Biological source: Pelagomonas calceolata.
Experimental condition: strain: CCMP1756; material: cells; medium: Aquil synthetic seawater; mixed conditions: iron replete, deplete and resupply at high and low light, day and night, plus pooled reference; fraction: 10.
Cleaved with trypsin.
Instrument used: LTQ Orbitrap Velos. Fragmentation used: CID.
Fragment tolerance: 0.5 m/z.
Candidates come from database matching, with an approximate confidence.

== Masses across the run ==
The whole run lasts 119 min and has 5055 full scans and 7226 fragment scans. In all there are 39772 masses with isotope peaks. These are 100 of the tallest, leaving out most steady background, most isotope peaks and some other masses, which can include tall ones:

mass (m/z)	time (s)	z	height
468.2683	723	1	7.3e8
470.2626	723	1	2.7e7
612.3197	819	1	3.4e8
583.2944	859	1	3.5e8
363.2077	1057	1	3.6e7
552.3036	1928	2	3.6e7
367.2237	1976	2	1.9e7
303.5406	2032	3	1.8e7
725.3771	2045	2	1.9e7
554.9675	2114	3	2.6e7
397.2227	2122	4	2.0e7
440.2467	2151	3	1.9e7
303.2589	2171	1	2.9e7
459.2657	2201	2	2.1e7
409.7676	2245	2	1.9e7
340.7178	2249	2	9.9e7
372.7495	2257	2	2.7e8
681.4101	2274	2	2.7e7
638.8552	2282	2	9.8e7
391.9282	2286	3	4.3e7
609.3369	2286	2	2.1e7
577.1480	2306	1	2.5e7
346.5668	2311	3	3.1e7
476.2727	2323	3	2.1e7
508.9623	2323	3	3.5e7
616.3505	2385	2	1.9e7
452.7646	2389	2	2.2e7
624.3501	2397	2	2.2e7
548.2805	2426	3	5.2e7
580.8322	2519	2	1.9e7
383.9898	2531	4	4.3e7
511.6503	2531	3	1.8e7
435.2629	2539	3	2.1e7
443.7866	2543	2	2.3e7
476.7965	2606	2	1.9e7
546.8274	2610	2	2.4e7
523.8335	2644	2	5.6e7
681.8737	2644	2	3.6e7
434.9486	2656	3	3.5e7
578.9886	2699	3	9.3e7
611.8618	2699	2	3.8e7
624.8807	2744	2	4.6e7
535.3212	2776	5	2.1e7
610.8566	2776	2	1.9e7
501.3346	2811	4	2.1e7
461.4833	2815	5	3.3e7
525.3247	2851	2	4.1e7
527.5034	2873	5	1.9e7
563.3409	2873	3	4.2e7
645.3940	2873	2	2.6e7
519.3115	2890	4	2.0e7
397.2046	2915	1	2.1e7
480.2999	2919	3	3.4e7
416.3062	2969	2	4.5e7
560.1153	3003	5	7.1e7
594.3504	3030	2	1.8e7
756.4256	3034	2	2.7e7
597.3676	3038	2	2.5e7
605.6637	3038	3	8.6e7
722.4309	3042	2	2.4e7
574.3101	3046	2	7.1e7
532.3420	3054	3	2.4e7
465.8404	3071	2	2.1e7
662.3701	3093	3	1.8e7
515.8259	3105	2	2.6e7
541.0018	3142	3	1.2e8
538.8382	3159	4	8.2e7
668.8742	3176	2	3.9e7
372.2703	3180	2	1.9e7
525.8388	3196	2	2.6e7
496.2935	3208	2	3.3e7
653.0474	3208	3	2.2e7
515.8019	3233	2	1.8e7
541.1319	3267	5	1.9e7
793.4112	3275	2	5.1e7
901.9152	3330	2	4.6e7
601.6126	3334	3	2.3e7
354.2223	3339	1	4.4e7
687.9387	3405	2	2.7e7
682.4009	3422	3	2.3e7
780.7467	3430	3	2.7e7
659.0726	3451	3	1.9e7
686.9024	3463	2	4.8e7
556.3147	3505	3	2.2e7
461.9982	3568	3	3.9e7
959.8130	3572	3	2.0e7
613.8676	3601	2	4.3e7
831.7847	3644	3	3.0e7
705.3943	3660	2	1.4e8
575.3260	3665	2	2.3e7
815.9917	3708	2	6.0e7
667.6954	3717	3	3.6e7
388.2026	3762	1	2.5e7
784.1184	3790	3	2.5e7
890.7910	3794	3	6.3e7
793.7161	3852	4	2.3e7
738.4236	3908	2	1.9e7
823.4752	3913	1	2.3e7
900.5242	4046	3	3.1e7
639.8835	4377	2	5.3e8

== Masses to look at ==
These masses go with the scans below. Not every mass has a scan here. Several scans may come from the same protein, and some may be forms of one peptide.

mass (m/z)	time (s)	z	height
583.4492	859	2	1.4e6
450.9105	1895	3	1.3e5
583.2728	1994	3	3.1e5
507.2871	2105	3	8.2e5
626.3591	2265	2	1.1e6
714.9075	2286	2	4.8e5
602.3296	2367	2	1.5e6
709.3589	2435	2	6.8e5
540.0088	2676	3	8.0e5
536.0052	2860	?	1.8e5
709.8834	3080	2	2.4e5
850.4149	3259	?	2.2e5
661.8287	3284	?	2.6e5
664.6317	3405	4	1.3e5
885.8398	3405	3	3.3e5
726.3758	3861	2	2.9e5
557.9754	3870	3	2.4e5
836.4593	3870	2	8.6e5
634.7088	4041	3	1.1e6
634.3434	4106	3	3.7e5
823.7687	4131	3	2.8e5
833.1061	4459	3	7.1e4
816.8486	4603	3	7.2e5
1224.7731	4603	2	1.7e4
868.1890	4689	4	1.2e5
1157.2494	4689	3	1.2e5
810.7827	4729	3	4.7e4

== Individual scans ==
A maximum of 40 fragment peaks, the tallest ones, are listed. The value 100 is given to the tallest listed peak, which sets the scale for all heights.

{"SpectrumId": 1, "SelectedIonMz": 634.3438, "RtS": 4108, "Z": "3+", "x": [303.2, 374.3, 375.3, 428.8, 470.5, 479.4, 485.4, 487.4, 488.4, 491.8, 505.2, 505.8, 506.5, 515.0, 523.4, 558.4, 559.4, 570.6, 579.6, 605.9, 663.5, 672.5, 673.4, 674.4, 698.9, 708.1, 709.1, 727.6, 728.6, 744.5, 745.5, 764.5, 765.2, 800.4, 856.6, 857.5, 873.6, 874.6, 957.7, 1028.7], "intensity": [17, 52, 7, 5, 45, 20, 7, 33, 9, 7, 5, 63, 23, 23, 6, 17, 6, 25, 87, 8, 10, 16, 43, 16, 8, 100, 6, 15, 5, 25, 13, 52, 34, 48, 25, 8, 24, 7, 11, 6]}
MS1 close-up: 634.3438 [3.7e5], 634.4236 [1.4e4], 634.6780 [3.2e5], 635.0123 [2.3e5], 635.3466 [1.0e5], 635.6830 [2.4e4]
Best hit: [+229.1629]-ALAELETAEADAIAQR (confident, 99%)
Protein: Uncharacterized protein (PECAL_4P26440, A0A8J2WPL7)
Annotation: 303.2 = y2, 374.3 = y3, 375.3 = y3 isotope, 479.4 = b7²⁺, 485.4 = b3, 487.4 = y4, 488.4 = y4 isotope, 505.8 = b8-H2O²⁺, 523.4 = y10²⁺, 558.4 = y5, 559.4 = y5 isotope, 570.6 = b9-H2O²⁺, 579.6 = b9²⁺, 605.9 = b10-H2O²⁺, 663.5 = b11-H2O²⁺, 672.5 = b11²⁺, 673.4 = y6, 674.4 = y6 isotope, 698.9 = b12-H2O²⁺, 708.1 = b12²⁺, 727.6 = b5, 728.6 = b5 isotope, 744.5 = y7, 745.5 = y7 isotope, 764.5 = b13²⁺, 800.4 = b14²⁺, 856.6 = b6, 857.5 = b6 isotope, 873.6 = y8, 874.6 = y8 isotope, 957.7 = b7, 1028.7 = b8

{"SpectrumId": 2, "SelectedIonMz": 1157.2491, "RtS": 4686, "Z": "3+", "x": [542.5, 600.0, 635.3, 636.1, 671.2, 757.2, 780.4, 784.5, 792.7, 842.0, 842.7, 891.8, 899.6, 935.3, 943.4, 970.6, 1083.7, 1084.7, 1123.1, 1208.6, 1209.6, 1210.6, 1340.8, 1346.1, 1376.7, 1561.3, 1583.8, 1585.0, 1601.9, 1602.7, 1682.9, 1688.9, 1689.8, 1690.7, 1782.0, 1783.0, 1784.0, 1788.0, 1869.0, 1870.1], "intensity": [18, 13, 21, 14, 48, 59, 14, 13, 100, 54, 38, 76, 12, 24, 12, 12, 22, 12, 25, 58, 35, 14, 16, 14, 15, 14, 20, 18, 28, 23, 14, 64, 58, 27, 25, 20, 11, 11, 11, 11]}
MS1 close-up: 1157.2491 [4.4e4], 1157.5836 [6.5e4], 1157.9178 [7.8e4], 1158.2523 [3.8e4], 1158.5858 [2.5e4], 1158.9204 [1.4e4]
Best hit: [+229.1629]-GLLSALDALDAADGAVVSPQPAPPAYSDNNPFS (probable, 90%)
Protein: PDZ domain-containing protein (PCAL00307_LOCUS3633, A0A6S8RT44)
Annotation: 542.5 = b9²⁺, 600.0 = b10²⁺, 757.2 = b14²⁺, 780.4 = y7, 784.5 = b6, 792.7 = b15²⁺, 842.0 = b16²⁺, 891.8 = b17²⁺, 899.6 = b7, 935.3 = b18²⁺, 943.4 = y8, 970.6 = b8, 1083.7 = b9, 1084.7 = b9 isotope, 1123.1 = b22-H2O²⁺ or b22-NH3²⁺, 1208.6 = y11, 1209.6 = y11 isotope, 1340.8 = b12, 1346.1 = b26²⁺, 1376.7 = y13, 1561.3 = b30²⁺, 1583.8 = b15 or y15-H2O, 1601.9 = y15, 1602.7 = y15 isotope, 1682.9 = b16 or b32²⁺, 1688.9 = y16, 1689.8 = y16 isotope, 1782.0 = b17, 1783.0 = b17 isotope, 1869.0 = b18, 1870.1 = b18 isotope

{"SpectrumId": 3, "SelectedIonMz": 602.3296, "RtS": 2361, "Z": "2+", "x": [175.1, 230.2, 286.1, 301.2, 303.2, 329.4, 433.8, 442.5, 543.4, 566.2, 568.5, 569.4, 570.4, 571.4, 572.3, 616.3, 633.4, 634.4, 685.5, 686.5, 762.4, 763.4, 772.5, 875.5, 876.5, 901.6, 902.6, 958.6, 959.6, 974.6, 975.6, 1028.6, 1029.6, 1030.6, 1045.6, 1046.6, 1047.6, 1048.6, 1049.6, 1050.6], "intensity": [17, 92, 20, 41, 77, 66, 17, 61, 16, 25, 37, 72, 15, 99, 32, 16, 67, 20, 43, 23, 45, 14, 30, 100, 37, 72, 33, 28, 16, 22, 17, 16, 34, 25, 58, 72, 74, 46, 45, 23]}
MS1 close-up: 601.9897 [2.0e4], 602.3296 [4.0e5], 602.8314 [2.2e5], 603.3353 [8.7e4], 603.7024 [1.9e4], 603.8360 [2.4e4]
Best hit: [+229.1629]-VLENSEGAR (confident, 99%)
Protein: Heat shock protein 70 (PECAL_3P22320, A0A8J2WY61)
Annotation: 175.1 = y1, 286.1 = y3-NH3, 301.2 = a1, 303.2 = y3, 329.4 = b1, 442.5 = b2, 543.4 = a3, 571.4 = b3, 572.3 = b3 isotope, 616.3 = y6-NH3, 633.4 = y6, 634.4 = y6 isotope, 685.5 = b4, 686.5 = b4 isotope, 762.4 = y7, 763.4 = y7 isotope, 772.5 = b5, 875.5 = y8, 876.5 = y8 isotope, 901.6 = b6, 902.6 = b6 isotope, 958.6 = b7, 959.6 = b7 isotope, 1029.6 = b8, 1030.6 = b8 isotope

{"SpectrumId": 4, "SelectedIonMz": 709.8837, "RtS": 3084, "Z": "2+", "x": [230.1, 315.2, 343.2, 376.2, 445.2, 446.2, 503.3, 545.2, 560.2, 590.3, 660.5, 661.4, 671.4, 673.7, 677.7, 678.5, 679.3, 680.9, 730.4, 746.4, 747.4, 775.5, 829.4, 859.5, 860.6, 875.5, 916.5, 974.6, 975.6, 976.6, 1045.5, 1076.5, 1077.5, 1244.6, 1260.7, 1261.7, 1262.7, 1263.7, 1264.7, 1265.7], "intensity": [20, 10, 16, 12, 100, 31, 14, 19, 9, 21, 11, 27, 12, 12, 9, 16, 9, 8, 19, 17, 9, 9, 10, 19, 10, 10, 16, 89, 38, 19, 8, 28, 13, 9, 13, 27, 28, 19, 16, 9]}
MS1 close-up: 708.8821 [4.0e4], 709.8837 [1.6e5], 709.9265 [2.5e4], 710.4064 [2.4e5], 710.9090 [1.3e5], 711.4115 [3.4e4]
Best hit: [+229.1629]-LC[+57.0215]SVGLDAQAR (confident, 99%)
Protein: Ubiquitin-like domain-containing protein (PECAL_1P19390, A0A8J2S5B0)
Annotation: 315.2 = a1, 343.2 = b1, 445.2 = y4, 446.2 = y4 isotope, 503.3 = b2, 560.2 = y5, 590.3 = b3, 661.4 = a4, 671.4 = b4-H2O, 730.4 = y7, 746.4 = b5, 747.4 = b5 isotope, 829.4 = y8, 859.5 = b6, 860.6 = b6 isotope, 916.5 = y9, 974.6 = b7, 975.6 = b7 isotope, 1045.5 = b8, 1076.5 = y10, 1077.5 = y10 isotope, 1244.6 = b10

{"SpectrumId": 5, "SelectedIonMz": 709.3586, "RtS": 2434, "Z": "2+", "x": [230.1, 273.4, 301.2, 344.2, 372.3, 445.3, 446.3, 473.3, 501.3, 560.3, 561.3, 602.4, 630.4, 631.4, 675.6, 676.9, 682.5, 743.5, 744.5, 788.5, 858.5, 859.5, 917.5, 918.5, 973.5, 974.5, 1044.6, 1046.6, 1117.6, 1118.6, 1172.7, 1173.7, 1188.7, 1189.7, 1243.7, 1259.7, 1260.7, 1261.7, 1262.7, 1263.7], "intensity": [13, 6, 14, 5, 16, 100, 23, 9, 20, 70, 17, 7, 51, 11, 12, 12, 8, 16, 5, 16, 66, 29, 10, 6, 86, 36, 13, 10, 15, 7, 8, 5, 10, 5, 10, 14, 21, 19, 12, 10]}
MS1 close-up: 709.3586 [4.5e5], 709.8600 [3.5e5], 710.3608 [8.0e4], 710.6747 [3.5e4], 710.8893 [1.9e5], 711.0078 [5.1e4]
Best hit: [+229.1629]-AAEEIDDAQAR (confident, 99%)
Protein: Vacuolar protein sorting-associated protein 28 homolog (PCAL00307_LOCUS3678, A0A7S3ZN69)
Annotation: 273.4 = a1, 301.2 = b1, 344.2 = a2, 372.3 = b2, 445.3 = y4, 446.3 = y4 isotope, 473.3 = a3, 501.3 = b3, 560.3 = y5, 561.3 = y5 isotope, 602.4 = a4, 630.4 = b4, 631.4 = b4 isotope, 675.6 = y6, 743.5 = b5, 744.5 = b5 isotope, 788.5 = y7, 858.5 = b6, 859.5 = b6 isotope, 917.5 = y8, 918.5 = y8 isotope, 973.5 = b7, 974.5 = b7 isotope, 1044.6 = b8, 1046.6 = y9, 1117.6 = y10, 1118.6 = y10 isotope, 1172.7 = b9, 1173.7 = b9 isotope, 1243.7 = b10

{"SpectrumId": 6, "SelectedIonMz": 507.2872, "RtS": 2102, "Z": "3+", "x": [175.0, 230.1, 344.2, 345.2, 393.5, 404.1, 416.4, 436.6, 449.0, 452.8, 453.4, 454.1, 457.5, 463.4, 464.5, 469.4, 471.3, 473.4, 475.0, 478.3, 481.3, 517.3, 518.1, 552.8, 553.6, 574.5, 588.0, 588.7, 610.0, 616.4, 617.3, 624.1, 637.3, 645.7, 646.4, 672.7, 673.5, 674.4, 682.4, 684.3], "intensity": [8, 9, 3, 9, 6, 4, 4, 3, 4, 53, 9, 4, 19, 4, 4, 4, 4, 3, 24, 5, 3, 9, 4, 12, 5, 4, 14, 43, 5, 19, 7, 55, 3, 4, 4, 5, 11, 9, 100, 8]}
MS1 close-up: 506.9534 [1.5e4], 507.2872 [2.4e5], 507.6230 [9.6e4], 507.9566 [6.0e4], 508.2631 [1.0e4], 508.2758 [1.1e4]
Best hit: [+229.1629]-DK[+229.1629]SDEAAAVR (confident, 99%)
Protein: MICOS complex subunit MIC60 (PECAL_1P28860, A0A8J2SD79)
Annotation: 175.0 = y1, 345.2 = y3 or b1, 452.8 = b4²⁺, 517.3 = b5²⁺, 552.8 = b6²⁺, 588.7 = y9²⁺ or b7²⁺, 616.4 = y6, 617.3 = y6 isotope, 624.1 = b8²⁺, 673.5 = b9²⁺

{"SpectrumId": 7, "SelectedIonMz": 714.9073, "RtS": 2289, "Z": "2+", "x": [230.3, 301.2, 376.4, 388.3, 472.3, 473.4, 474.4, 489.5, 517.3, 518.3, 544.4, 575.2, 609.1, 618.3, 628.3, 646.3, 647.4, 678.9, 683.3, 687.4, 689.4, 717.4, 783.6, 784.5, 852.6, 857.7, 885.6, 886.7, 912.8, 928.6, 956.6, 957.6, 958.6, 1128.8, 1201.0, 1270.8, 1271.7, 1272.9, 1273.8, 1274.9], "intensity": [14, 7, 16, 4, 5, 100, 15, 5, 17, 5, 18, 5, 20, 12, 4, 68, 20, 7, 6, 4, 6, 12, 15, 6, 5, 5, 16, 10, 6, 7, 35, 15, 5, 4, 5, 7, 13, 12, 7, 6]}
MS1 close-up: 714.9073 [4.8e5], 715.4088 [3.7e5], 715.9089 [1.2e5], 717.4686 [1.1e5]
Best hit: [+229.1629]-ASEEAPAAPK[+229.1629] (confident, 99%)
Protein: peptidylprolyl isomerase (PECAL_4P11340, A0A8J2SJ63)
Annotation: 301.2 = b1, 376.4 = y1, 388.3 = b2, 473.4 = y2, 474.4 = y2 isotope, 489.5 = a3, 517.3 = b3, 518.3 = b3 isotope, 544.4 = y3, 618.3 = a4, 628.3 = b4-H2O, 646.3 = b4, 647.4 = b4 isotope, 689.4 = a5, 717.4 = b5, 783.6 = y6, 784.5 = y6 isotope, 885.6 = b7, 886.7 = b7 isotope, 928.6 = a8, 956.6 = b8, 957.6 = b8 isotope, 1128.8 = y9

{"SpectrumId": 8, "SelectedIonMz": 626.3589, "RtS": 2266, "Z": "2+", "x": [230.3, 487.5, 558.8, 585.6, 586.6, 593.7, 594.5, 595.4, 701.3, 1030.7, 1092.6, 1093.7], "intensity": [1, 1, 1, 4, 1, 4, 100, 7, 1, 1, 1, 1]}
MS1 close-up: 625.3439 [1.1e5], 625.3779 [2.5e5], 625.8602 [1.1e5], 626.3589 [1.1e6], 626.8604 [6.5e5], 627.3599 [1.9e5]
Best hit: [+229.1629]-SGLGNM[+15.9949]AK[+229.1629] (likely, 70%)
Protein: DUF1499 domain-containing protein (PECAL_2P05770, A0A8J2WTE6), if the peptide is right
Annotation: 594.5 = y3, 595.4 = y3 isotope

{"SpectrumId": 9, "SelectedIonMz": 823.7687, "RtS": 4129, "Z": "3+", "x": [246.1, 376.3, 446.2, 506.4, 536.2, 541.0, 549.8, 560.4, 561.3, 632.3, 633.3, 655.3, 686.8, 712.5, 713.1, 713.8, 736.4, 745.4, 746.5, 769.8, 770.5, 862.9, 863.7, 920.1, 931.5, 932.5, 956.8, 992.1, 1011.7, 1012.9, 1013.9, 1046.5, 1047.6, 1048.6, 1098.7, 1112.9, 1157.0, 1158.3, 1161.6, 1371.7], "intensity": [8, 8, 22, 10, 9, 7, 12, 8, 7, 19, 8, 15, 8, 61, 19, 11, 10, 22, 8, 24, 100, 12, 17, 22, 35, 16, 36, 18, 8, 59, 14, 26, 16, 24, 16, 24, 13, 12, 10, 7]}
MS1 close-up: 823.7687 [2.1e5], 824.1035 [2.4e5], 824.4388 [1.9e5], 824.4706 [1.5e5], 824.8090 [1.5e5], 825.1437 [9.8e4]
Best hit: [+229.1629]-SVRPASIASPLDDWLADAEAR (confident, 99%)
Protein: MICOS complex subunit MIC60 (PECAL_1P28860, A0A8J2SD79)
Annotation: 246.1 = y2, 446.2 = y4, 506.4 = b8²⁺, 541.0 = b9-H2O²⁺, 549.8 = b9²⁺, 561.3 = y5, 632.3 = y6, 633.3 = y6 isotope, 655.3 = b11²⁺, 686.8 = y12²⁺, 712.5 = b12²⁺, 745.4 = y7, 746.5 = y7 isotope, 862.9 = b14²⁺, 931.5 = y8, 932.5 = y8 isotope, 1011.7 = b8, 1012.9 = b17²⁺, 1046.5 = y9, 1047.6 = y9 isotope, 1098.7 = b9, 1112.9 = b19²⁺, 1161.6 = y10, 1371.7 = y12

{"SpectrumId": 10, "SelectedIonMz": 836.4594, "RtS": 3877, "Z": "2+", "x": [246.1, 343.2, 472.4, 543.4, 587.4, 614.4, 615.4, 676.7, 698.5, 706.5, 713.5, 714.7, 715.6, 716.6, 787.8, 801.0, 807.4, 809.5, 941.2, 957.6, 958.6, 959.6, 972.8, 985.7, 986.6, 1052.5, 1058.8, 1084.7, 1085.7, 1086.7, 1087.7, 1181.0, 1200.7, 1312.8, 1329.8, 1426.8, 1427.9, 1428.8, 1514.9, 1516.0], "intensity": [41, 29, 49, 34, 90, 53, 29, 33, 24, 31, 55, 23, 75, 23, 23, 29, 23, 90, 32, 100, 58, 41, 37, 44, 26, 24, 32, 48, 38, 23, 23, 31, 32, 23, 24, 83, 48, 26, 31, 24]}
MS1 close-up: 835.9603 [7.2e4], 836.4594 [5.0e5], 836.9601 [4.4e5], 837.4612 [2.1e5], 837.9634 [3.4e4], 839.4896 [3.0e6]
Best hit: [+229.1629]-LEAAVEDQIIDAR (confident, 99%)
Protein: Trichohyalin-plectin-homology domain-containing protein (PCAL00307_LOCUS22126, A0A7S4A7V2)
Annotation: 246.1 = y2, 343.2 = b1 or y3-H2O, 472.4 = b2, 543.4 = b3, 587.4 = y5, 614.4 = b4, 698.5 = y6-NH3, 713.5 = b5, 714.7 = b5 isotope, 715.6 = y6, 716.6 = y6 isotope, 957.6 = b7, 958.6 = b7 isotope, 959.6 = y8, 1058.8 = y9, 1200.7 = y11, 1312.8 = y12-NH3, 1329.8 = y12, 1426.8 = b11, 1427.9 = b11 isotope

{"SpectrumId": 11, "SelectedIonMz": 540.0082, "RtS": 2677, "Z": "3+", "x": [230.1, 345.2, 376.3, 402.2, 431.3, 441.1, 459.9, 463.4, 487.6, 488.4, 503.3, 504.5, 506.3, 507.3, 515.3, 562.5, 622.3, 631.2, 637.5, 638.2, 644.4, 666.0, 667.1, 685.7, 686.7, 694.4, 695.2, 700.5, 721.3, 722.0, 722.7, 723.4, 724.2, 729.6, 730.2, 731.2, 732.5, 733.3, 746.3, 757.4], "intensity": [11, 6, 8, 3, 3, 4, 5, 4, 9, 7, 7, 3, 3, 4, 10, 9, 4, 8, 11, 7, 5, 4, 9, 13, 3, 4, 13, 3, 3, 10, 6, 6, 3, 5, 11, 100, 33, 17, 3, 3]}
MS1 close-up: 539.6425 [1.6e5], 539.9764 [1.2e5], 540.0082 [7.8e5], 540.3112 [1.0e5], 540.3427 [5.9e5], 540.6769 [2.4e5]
Best hit: [+229.1629]-DGELIQK[+229.1629]K[+229.1629] (probable, 90%)
Protein: Trichohyalin-plectin-homology domain-containing protein (PCAL00307_LOCUS22126, A0A7S4A7V2)
Annotation: 345.2 = b1, 376.3 = y1, 402.2 = b2, 487.6 = y4²⁺, 503.3 = a3, 637.5 = y7²⁺, 644.4 = b4, 757.4 = b5

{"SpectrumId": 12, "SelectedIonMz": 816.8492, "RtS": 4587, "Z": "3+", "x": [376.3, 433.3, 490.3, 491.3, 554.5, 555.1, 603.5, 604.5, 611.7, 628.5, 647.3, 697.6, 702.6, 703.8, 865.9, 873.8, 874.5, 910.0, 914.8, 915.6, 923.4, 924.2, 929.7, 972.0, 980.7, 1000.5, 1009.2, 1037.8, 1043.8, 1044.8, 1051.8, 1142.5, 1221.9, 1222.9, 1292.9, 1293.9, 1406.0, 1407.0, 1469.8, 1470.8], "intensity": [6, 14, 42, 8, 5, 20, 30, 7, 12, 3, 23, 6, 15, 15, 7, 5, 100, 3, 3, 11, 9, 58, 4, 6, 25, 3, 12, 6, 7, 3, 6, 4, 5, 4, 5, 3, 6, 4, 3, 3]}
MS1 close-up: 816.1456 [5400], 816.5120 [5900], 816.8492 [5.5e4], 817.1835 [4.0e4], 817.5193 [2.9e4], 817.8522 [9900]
Best hit: [+229.1629]-VGPTILLQGLAINNLVLGGK[+229.1629] (confident, 99%)
Protein: Uncharacterized protein (PECAL_1P12070, A0A8J2S487)
Annotation: 376.3 = y1, 433.3 = y2, 490.3 = y3, 491.3 = y3 isotope, 555.1 = b9²⁺, 603.5 = y4, 604.5 = y4 isotope, 611.7 = b10²⁺, 647.3 = b11²⁺, 697.6 = b5, 702.6 = y5, 703.8 = b12²⁺, 874.5 = b15²⁺, 914.8 = b16-H2O²⁺, 923.4 = b7 or b16²⁺, 929.7 = y7, 1043.8 = y8, 1044.8 = y8 isotope, 1051.8 = b8, 1221.9 = b10, 1222.9 = b10 isotope, 1292.9 = b11, 1293.9 = b11 isotope, 1406.0 = b12, 1407.0 = b12 isotope

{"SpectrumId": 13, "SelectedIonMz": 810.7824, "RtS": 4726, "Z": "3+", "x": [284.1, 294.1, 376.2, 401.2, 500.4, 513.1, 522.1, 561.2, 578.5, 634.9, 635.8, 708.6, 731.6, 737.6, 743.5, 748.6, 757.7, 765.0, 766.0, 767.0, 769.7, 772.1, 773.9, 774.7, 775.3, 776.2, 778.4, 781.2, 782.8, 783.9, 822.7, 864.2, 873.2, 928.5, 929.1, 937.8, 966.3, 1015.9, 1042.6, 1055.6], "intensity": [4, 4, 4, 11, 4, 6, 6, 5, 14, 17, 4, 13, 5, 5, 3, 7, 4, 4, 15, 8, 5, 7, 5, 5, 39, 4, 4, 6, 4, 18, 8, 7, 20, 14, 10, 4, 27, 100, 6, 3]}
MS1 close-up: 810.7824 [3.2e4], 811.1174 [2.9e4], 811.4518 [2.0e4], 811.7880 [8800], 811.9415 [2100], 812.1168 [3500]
Best hit: [+229.1629]-AAVAAGDGTVLLFDLTEGVPTIA (possible, 60%)
Protein: tRNA-splicing endonuclease subunit Sen54 N-terminal domain-containing protein (PECAL_3P16850, A0A8J2SJJ0), if the peptide is right
Annotation: 401.2 = y4, 500.4 = y5, 578.5 = b11²⁺, 634.9 = b12²⁺, 708.6 = b13²⁺, 766.0 = b14²⁺, 822.7 = b15²⁺, 864.2 = b16-H2O²⁺, 873.2 = b16²⁺, 928.5 = b17-H2O²⁺, 937.8 = b17²⁺, 966.3 = b18²⁺, 1015.9 = b19²⁺, 1042.6 = b10

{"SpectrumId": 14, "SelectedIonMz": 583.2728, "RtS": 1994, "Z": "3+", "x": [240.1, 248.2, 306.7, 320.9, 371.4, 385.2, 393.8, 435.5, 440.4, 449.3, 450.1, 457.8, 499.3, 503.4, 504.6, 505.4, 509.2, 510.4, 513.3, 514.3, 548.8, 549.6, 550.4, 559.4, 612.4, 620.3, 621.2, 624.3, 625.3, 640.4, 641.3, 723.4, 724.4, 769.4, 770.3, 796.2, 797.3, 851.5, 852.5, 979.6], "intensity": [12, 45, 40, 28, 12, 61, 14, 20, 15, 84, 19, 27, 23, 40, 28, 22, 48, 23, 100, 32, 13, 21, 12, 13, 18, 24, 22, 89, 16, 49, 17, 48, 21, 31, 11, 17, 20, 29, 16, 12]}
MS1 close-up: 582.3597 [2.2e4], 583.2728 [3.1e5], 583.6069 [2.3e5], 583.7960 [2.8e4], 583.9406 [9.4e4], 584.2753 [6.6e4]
Best hit: [+229.1629]-IC[+57.0215]HEQQVDC[+57.0215]SSR (confident, 99%)
Protein: Histone deacetylase interacting domain-containing protein (PCAL00307_LOCUS13253, A0A7S4E9C3)
Annotation: 320.9 = b3²⁺, 385.2 = b4²⁺, 449.3 = b5²⁺, 503.4 = b2, 509.2 = y4, 513.3 = b6²⁺, 612.4 = a3, 620.3 = b8²⁺, 624.3 = y5, 625.3 = y5 isotope, 640.4 = b3, 641.3 = b3 isotope, 723.4 = y6, 724.4 = y6 isotope, 769.4 = b4, 770.3 = b4 isotope, 851.5 = y7, 852.5 = y7 isotope, 979.6 = y8

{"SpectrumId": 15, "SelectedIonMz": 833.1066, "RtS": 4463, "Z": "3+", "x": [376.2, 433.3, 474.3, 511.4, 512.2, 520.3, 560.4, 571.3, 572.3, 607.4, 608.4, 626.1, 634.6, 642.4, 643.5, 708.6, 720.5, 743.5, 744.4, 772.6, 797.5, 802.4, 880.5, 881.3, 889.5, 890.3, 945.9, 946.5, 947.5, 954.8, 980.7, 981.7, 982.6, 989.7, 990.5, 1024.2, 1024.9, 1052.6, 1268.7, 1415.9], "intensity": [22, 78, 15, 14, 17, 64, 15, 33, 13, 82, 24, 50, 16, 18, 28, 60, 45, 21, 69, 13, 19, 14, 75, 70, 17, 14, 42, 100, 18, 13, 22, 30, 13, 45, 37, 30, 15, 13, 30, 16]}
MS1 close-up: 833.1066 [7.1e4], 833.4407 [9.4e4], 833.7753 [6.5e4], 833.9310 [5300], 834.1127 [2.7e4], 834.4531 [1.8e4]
Best hit: [+229.1629]-MIYNTESSLFQSFLSSGK[+229.1629] (confident, 99%)
Protein: Uncharacterized protein (PECAL_3P04230, A0A8J2SNN2)
Annotation: 376.2 = y1, 433.3 = y2, 474.3 = b2, 520.3 = y3, 607.4 = y4, 608.4 = y4 isotope, 626.1 = b9-H2O²⁺, 708.6 = b10²⁺, 720.5 = y5, 772.6 = b11²⁺, 880.5 = b13-H2O²⁺, 889.5 = b13²⁺, 945.9 = b14²⁺, 980.7 = b15-H2O²⁺, 989.7 = b15²⁺, 1024.2 = b16-H2O²⁺, 1052.6 = b17-H2O²⁺, 1268.7 = b9

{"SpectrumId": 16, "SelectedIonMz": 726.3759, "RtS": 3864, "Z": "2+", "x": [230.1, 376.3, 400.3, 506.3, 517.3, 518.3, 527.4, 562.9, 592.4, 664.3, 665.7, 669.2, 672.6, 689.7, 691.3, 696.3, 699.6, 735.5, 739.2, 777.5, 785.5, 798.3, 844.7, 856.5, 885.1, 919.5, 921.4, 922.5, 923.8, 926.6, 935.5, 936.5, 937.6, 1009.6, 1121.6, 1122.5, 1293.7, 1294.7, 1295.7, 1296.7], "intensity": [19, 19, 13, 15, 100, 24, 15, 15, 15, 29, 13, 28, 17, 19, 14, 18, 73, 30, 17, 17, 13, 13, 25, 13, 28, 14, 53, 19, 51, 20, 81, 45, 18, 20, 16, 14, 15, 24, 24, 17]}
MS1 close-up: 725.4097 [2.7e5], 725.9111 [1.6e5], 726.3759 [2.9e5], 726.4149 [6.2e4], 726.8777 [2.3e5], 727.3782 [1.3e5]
Best hit: [+229.1629]-TADFAWLGGER (possible, 60%)
Protein: Testis-expressed sequence 9 protein (PECAL_4P24140, A0A8J2SQV8), if the peptide is right
Annotation: 517.3 = b3, 518.3 = b3 isotope, 664.3 = b4, 735.5 = b5, 921.4 = b6, 922.5 = b6 isotope, 935.5 = y8, 936.5 = y8 isotope, 1121.6 = y10, 1122.5 = y10 isotope

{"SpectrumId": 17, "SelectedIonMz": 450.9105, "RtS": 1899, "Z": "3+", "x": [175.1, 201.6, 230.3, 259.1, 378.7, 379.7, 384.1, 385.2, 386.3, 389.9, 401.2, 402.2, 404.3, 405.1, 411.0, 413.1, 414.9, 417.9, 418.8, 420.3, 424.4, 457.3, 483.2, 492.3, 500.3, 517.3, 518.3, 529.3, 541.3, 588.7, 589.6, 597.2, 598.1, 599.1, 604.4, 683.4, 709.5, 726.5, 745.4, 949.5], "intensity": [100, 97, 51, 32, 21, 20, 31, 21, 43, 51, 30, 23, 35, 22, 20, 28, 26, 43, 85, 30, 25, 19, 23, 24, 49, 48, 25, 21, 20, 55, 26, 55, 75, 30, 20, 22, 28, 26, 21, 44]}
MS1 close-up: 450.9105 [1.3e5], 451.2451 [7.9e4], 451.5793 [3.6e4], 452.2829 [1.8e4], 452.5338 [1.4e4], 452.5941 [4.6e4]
Best hit: [+229.1629]-SSLSTEDARR (confident, 99%)
Protein: ABM domain-containing protein (PECAL_3P10740, A0A8J2SN90)
Annotation: 175.1 = y1, 201.6 = y3²⁺, 259.1 = y4²⁺ or b3²⁺, 386.3 = b2-H2O, 404.3 = b2, 417.9 = y7²⁺ or b6²⁺, 517.3 = y4 or b3, 588.7 = b9²⁺, 604.4 = b4, 949.5 = b7

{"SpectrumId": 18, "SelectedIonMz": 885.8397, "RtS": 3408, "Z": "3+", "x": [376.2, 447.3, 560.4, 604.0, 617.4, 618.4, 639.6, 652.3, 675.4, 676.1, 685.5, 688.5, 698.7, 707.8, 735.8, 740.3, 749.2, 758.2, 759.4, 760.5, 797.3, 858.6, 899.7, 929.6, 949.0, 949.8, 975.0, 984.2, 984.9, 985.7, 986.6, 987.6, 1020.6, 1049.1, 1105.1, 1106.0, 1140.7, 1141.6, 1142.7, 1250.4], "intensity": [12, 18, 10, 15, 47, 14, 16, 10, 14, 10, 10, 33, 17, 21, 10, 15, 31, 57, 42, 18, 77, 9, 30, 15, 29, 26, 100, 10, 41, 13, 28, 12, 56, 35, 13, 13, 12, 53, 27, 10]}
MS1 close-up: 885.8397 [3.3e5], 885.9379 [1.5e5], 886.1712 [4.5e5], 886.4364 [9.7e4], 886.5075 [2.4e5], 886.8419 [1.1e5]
Best hit: [+229.1629]-RAEVSLTPTQTTPDAVAAGLAK[+229.1629] (confident, 99%)
Protein: AP-2 complex subunit alpha (PECAL_4P17320, A0A8J2SL67)
Annotation: 376.2 = y1, 447.3 = y2, 560.4 = y3, 617.4 = y4, 618.4 = y4 isotope, 685.5 = b4, 688.5 = y5, 707.8 = b11²⁺, 758.2 = b12²⁺, 759.4 = y6, 760.5 = y6 isotope, 858.6 = y7, 899.7 = b15²⁺, 929.6 = y8, 949.0 = b16²⁺, 984.9 = b17²⁺, 986.6 = b7, 987.6 = b7 isotope, 1105.1 = b20²⁺, 1140.7 = b21²⁺, 1141.6 = y10, 1142.7 = y10 isotope

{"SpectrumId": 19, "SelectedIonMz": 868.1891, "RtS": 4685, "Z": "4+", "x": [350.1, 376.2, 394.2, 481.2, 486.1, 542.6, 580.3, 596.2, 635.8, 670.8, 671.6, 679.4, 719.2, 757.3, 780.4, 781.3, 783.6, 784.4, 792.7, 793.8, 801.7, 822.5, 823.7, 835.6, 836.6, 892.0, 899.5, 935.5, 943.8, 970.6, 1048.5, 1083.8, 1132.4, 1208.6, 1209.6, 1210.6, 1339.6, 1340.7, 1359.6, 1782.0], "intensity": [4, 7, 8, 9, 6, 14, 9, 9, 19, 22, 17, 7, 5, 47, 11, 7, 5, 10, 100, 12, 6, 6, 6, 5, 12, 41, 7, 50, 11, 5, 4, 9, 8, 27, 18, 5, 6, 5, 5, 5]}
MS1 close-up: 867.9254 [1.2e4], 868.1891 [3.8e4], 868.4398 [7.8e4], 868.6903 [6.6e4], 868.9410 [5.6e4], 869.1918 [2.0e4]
Same neutral mass as scan 2, in a different charge state and at about the same time. Recurring here: that scan's b9, b9²⁺, b14²⁺, b15²⁺, b17, b17²⁺, y7 and y11.
Best hit: [+229.1629]-GLLSALDALDAADGAVVSPQPAPPAYSDNNPFS (probable, 90%)
Protein: PDZ domain-containing protein (PCAL00307_LOCUS3633, A0A6S8RT44)
Annotation: 350.1 = y3, 542.6 = b9²⁺, 635.8 = b11²⁺, 670.8 = b12²⁺, 671.6 = b5, 757.3 = b14²⁺, 780.4 = y7, 781.3 = y7 isotope, 784.4 = b6, 792.7 = b15²⁺, 892.0 = b17²⁺, 899.5 = b7, 970.6 = b8, 1083.8 = b9, 1208.6 = y11, 1209.6 = y11 isotope, 1359.6 = y13-NH3, 1782.0 = b17

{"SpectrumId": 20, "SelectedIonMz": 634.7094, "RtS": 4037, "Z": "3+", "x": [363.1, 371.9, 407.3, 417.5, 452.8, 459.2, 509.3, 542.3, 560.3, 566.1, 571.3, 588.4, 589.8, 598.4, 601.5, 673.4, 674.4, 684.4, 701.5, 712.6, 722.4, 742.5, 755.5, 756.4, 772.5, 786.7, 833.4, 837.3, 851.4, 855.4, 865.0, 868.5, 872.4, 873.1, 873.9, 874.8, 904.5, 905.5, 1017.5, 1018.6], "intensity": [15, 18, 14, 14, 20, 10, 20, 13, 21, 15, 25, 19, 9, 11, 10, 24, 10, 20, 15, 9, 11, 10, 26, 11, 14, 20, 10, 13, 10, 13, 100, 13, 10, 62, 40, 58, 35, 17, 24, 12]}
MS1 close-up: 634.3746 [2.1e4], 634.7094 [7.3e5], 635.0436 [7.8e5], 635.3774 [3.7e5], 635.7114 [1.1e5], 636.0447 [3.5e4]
Best hit: [+229.1629]-TQTIC[+57.0215]ALLALSAVRR (confident, 99%)
Protein: Uncharacterized protein (PECAL_1P12070, A0A8J2S487)
Annotation: 459.2 = b2, 509.3 = b7²⁺, 560.3 = b3, 566.1 = b8²⁺, 571.3 = y5-NH3, 588.4 = y5, 601.5 = b9²⁺, 673.4 = b4, 674.4 = b4 isotope, 684.4 = y6-NH3, 701.5 = y6, 722.4 = y13²⁺, 755.5 = y7-NH3, 756.4 = y7-NH3 isotope, 772.5 = y7, 786.7 = y14²⁺ or b13²⁺, 833.4 = b5, 865.0 = b14²⁺, 868.5 = y8-NH3, 904.5 = b6, 905.5 = b6 isotope, 1017.5 = b7, 1018.6 = b7 isotope

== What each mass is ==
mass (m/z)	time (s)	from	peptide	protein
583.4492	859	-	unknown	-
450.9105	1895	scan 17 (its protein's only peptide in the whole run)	[+229.1629]-SSLSTEDARR	ABM domain-containing protein (A0A8J2SN90) (rests on one peptide)
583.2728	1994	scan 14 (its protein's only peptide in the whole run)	[+229.1629]-IC[+57.0215]HEQQVDC[+57.0215]SSR	Histone deacetylase interacting domain-containing protein (A0A7S4E9C3) (rests on one peptide)
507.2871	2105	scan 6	[+229.1629]-DK[+229.1629]SDEAAAVR	MICOS complex subunit MIC60 (A0A8J2SD79)
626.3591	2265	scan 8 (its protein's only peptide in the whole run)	[+229.1629]-SGLGNM[+15.9949]AK[+229.1629] (uncertain)	DUF1499 domain-containing protein (A0A8J2WTE6), if the peptide is right (rests on one peptide)
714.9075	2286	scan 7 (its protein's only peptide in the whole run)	[+229.1629]-ASEEAPAAPK[+229.1629]	peptidylprolyl isomerase (A0A8J2SJ63) (rests on one peptide)
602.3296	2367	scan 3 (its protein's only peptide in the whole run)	[+229.1629]-VLENSEGAR	Heat shock protein 70 (A0A8J2WY61) (rests on one peptide)
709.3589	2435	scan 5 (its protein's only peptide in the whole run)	[+229.1629]-AAEEIDDAQAR	Vacuolar protein sorting-associated protein 28 homolog (A0A7S3ZN69) (rests on one peptide)
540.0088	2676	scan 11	[+229.1629]-DGELIQK[+229.1629]K[+229.1629]	Trichohyalin-plectin-homology domain-containing protein (A0A7S4A7V2)
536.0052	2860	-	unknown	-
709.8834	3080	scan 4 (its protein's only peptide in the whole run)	[+229.1629]-LC[+57.0215]SVGLDAQAR	Ubiquitin-like domain-containing protein (A0A8J2S5B0) (rests on one peptide)
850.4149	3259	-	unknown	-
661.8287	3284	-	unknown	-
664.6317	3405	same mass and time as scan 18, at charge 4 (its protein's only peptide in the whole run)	[+229.1629]-RAEVSLTPTQTTPDAVAAGLAK[+229.1629]	AP-2 complex subunit alpha (A0A8J2SL67) (rests on one peptide)
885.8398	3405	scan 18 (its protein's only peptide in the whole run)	[+229.1629]-RAEVSLTPTQTTPDAVAAGLAK[+229.1629]	AP-2 complex subunit alpha (A0A8J2SL67) (rests on one peptide)
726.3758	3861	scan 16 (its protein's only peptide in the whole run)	[+229.1629]-TADFAWLGGER (uncertain)	Testis-expressed sequence 9 protein (A0A8J2SQV8), if the peptide is right (rests on one peptide)
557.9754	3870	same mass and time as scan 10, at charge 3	[+229.1629]-LEAAVEDQIIDAR	Trichohyalin-plectin-homology domain-containing protein (A0A7S4A7V2)
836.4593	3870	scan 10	[+229.1629]-LEAAVEDQIIDAR	Trichohyalin-plectin-homology domain-containing protein (A0A7S4A7V2)
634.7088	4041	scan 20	[+229.1629]-TQTIC[+57.0215]ALLALSAVRR	Uncharacterized protein (A0A8J2S487)
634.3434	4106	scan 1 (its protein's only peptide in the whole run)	[+229.1629]-ALAELETAEADAIAQR	Uncharacterized protein (A0A8J2WPL7) (rests on one peptide)
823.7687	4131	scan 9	[+229.1629]-SVRPASIASPLDDWLADAEAR	MICOS complex subunit MIC60 (A0A8J2SD79)
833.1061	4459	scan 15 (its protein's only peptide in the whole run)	[+229.1629]-MIYNTESSLFQSFLSSGK[+229.1629]	Uncharacterized protein (A0A8J2SNN2) (rests on one peptide)
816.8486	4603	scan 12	[+229.1629]-VGPTILLQGLAINNLVLGGK[+229.1629]	Uncharacterized protein (A0A8J2S487)
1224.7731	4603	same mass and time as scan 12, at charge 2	[+229.1629]-VGPTILLQGLAINNLVLGGK[+229.1629]	Uncharacterized protein (A0A8J2S487)
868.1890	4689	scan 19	[+229.1629]-GLLSALDALDAADGAVVSPQPAPPAYSDNNPFS	PDZ domain-containing protein (A0A6S8RT44)
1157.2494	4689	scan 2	[+229.1629]-GLLSALDALDAADGAVVSPQPAPPAYSDNNPFS	PDZ domain-containing protein (A0A6S8RT44)
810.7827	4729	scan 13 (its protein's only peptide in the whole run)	[+229.1629]-AAVAAGDGTVLLFDLTEGVPTIA (uncertain)	tRNA-splicing endonuclease subunit Sen54 N-terminal domain-containing protein (A0A8J2SJJ0), if the peptide is right (rests on one peptide)

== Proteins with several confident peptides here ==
- Scans 6 and 9: 2 peptides of MICOS complex subunit MIC60 (PECAL_1P28860, A0A8J2SD79). These scans cover residues 100-109 and 328-348 of its 375 residues.
- Scans 10 and 11: 2 peptides of Trichohyalin-plectin-homology domain-containing protein (PCAL00307_LOCUS22126, A0A7S4A7V2). These scans cover residues 202-209 and 247-259 of its 475 residues.
- Scans 12 and 20: 2 peptides of Uncharacterized protein (PECAL_1P12070, A0A8J2S487). These scans cover residues 138-152 and 221-240 of its 295 residues.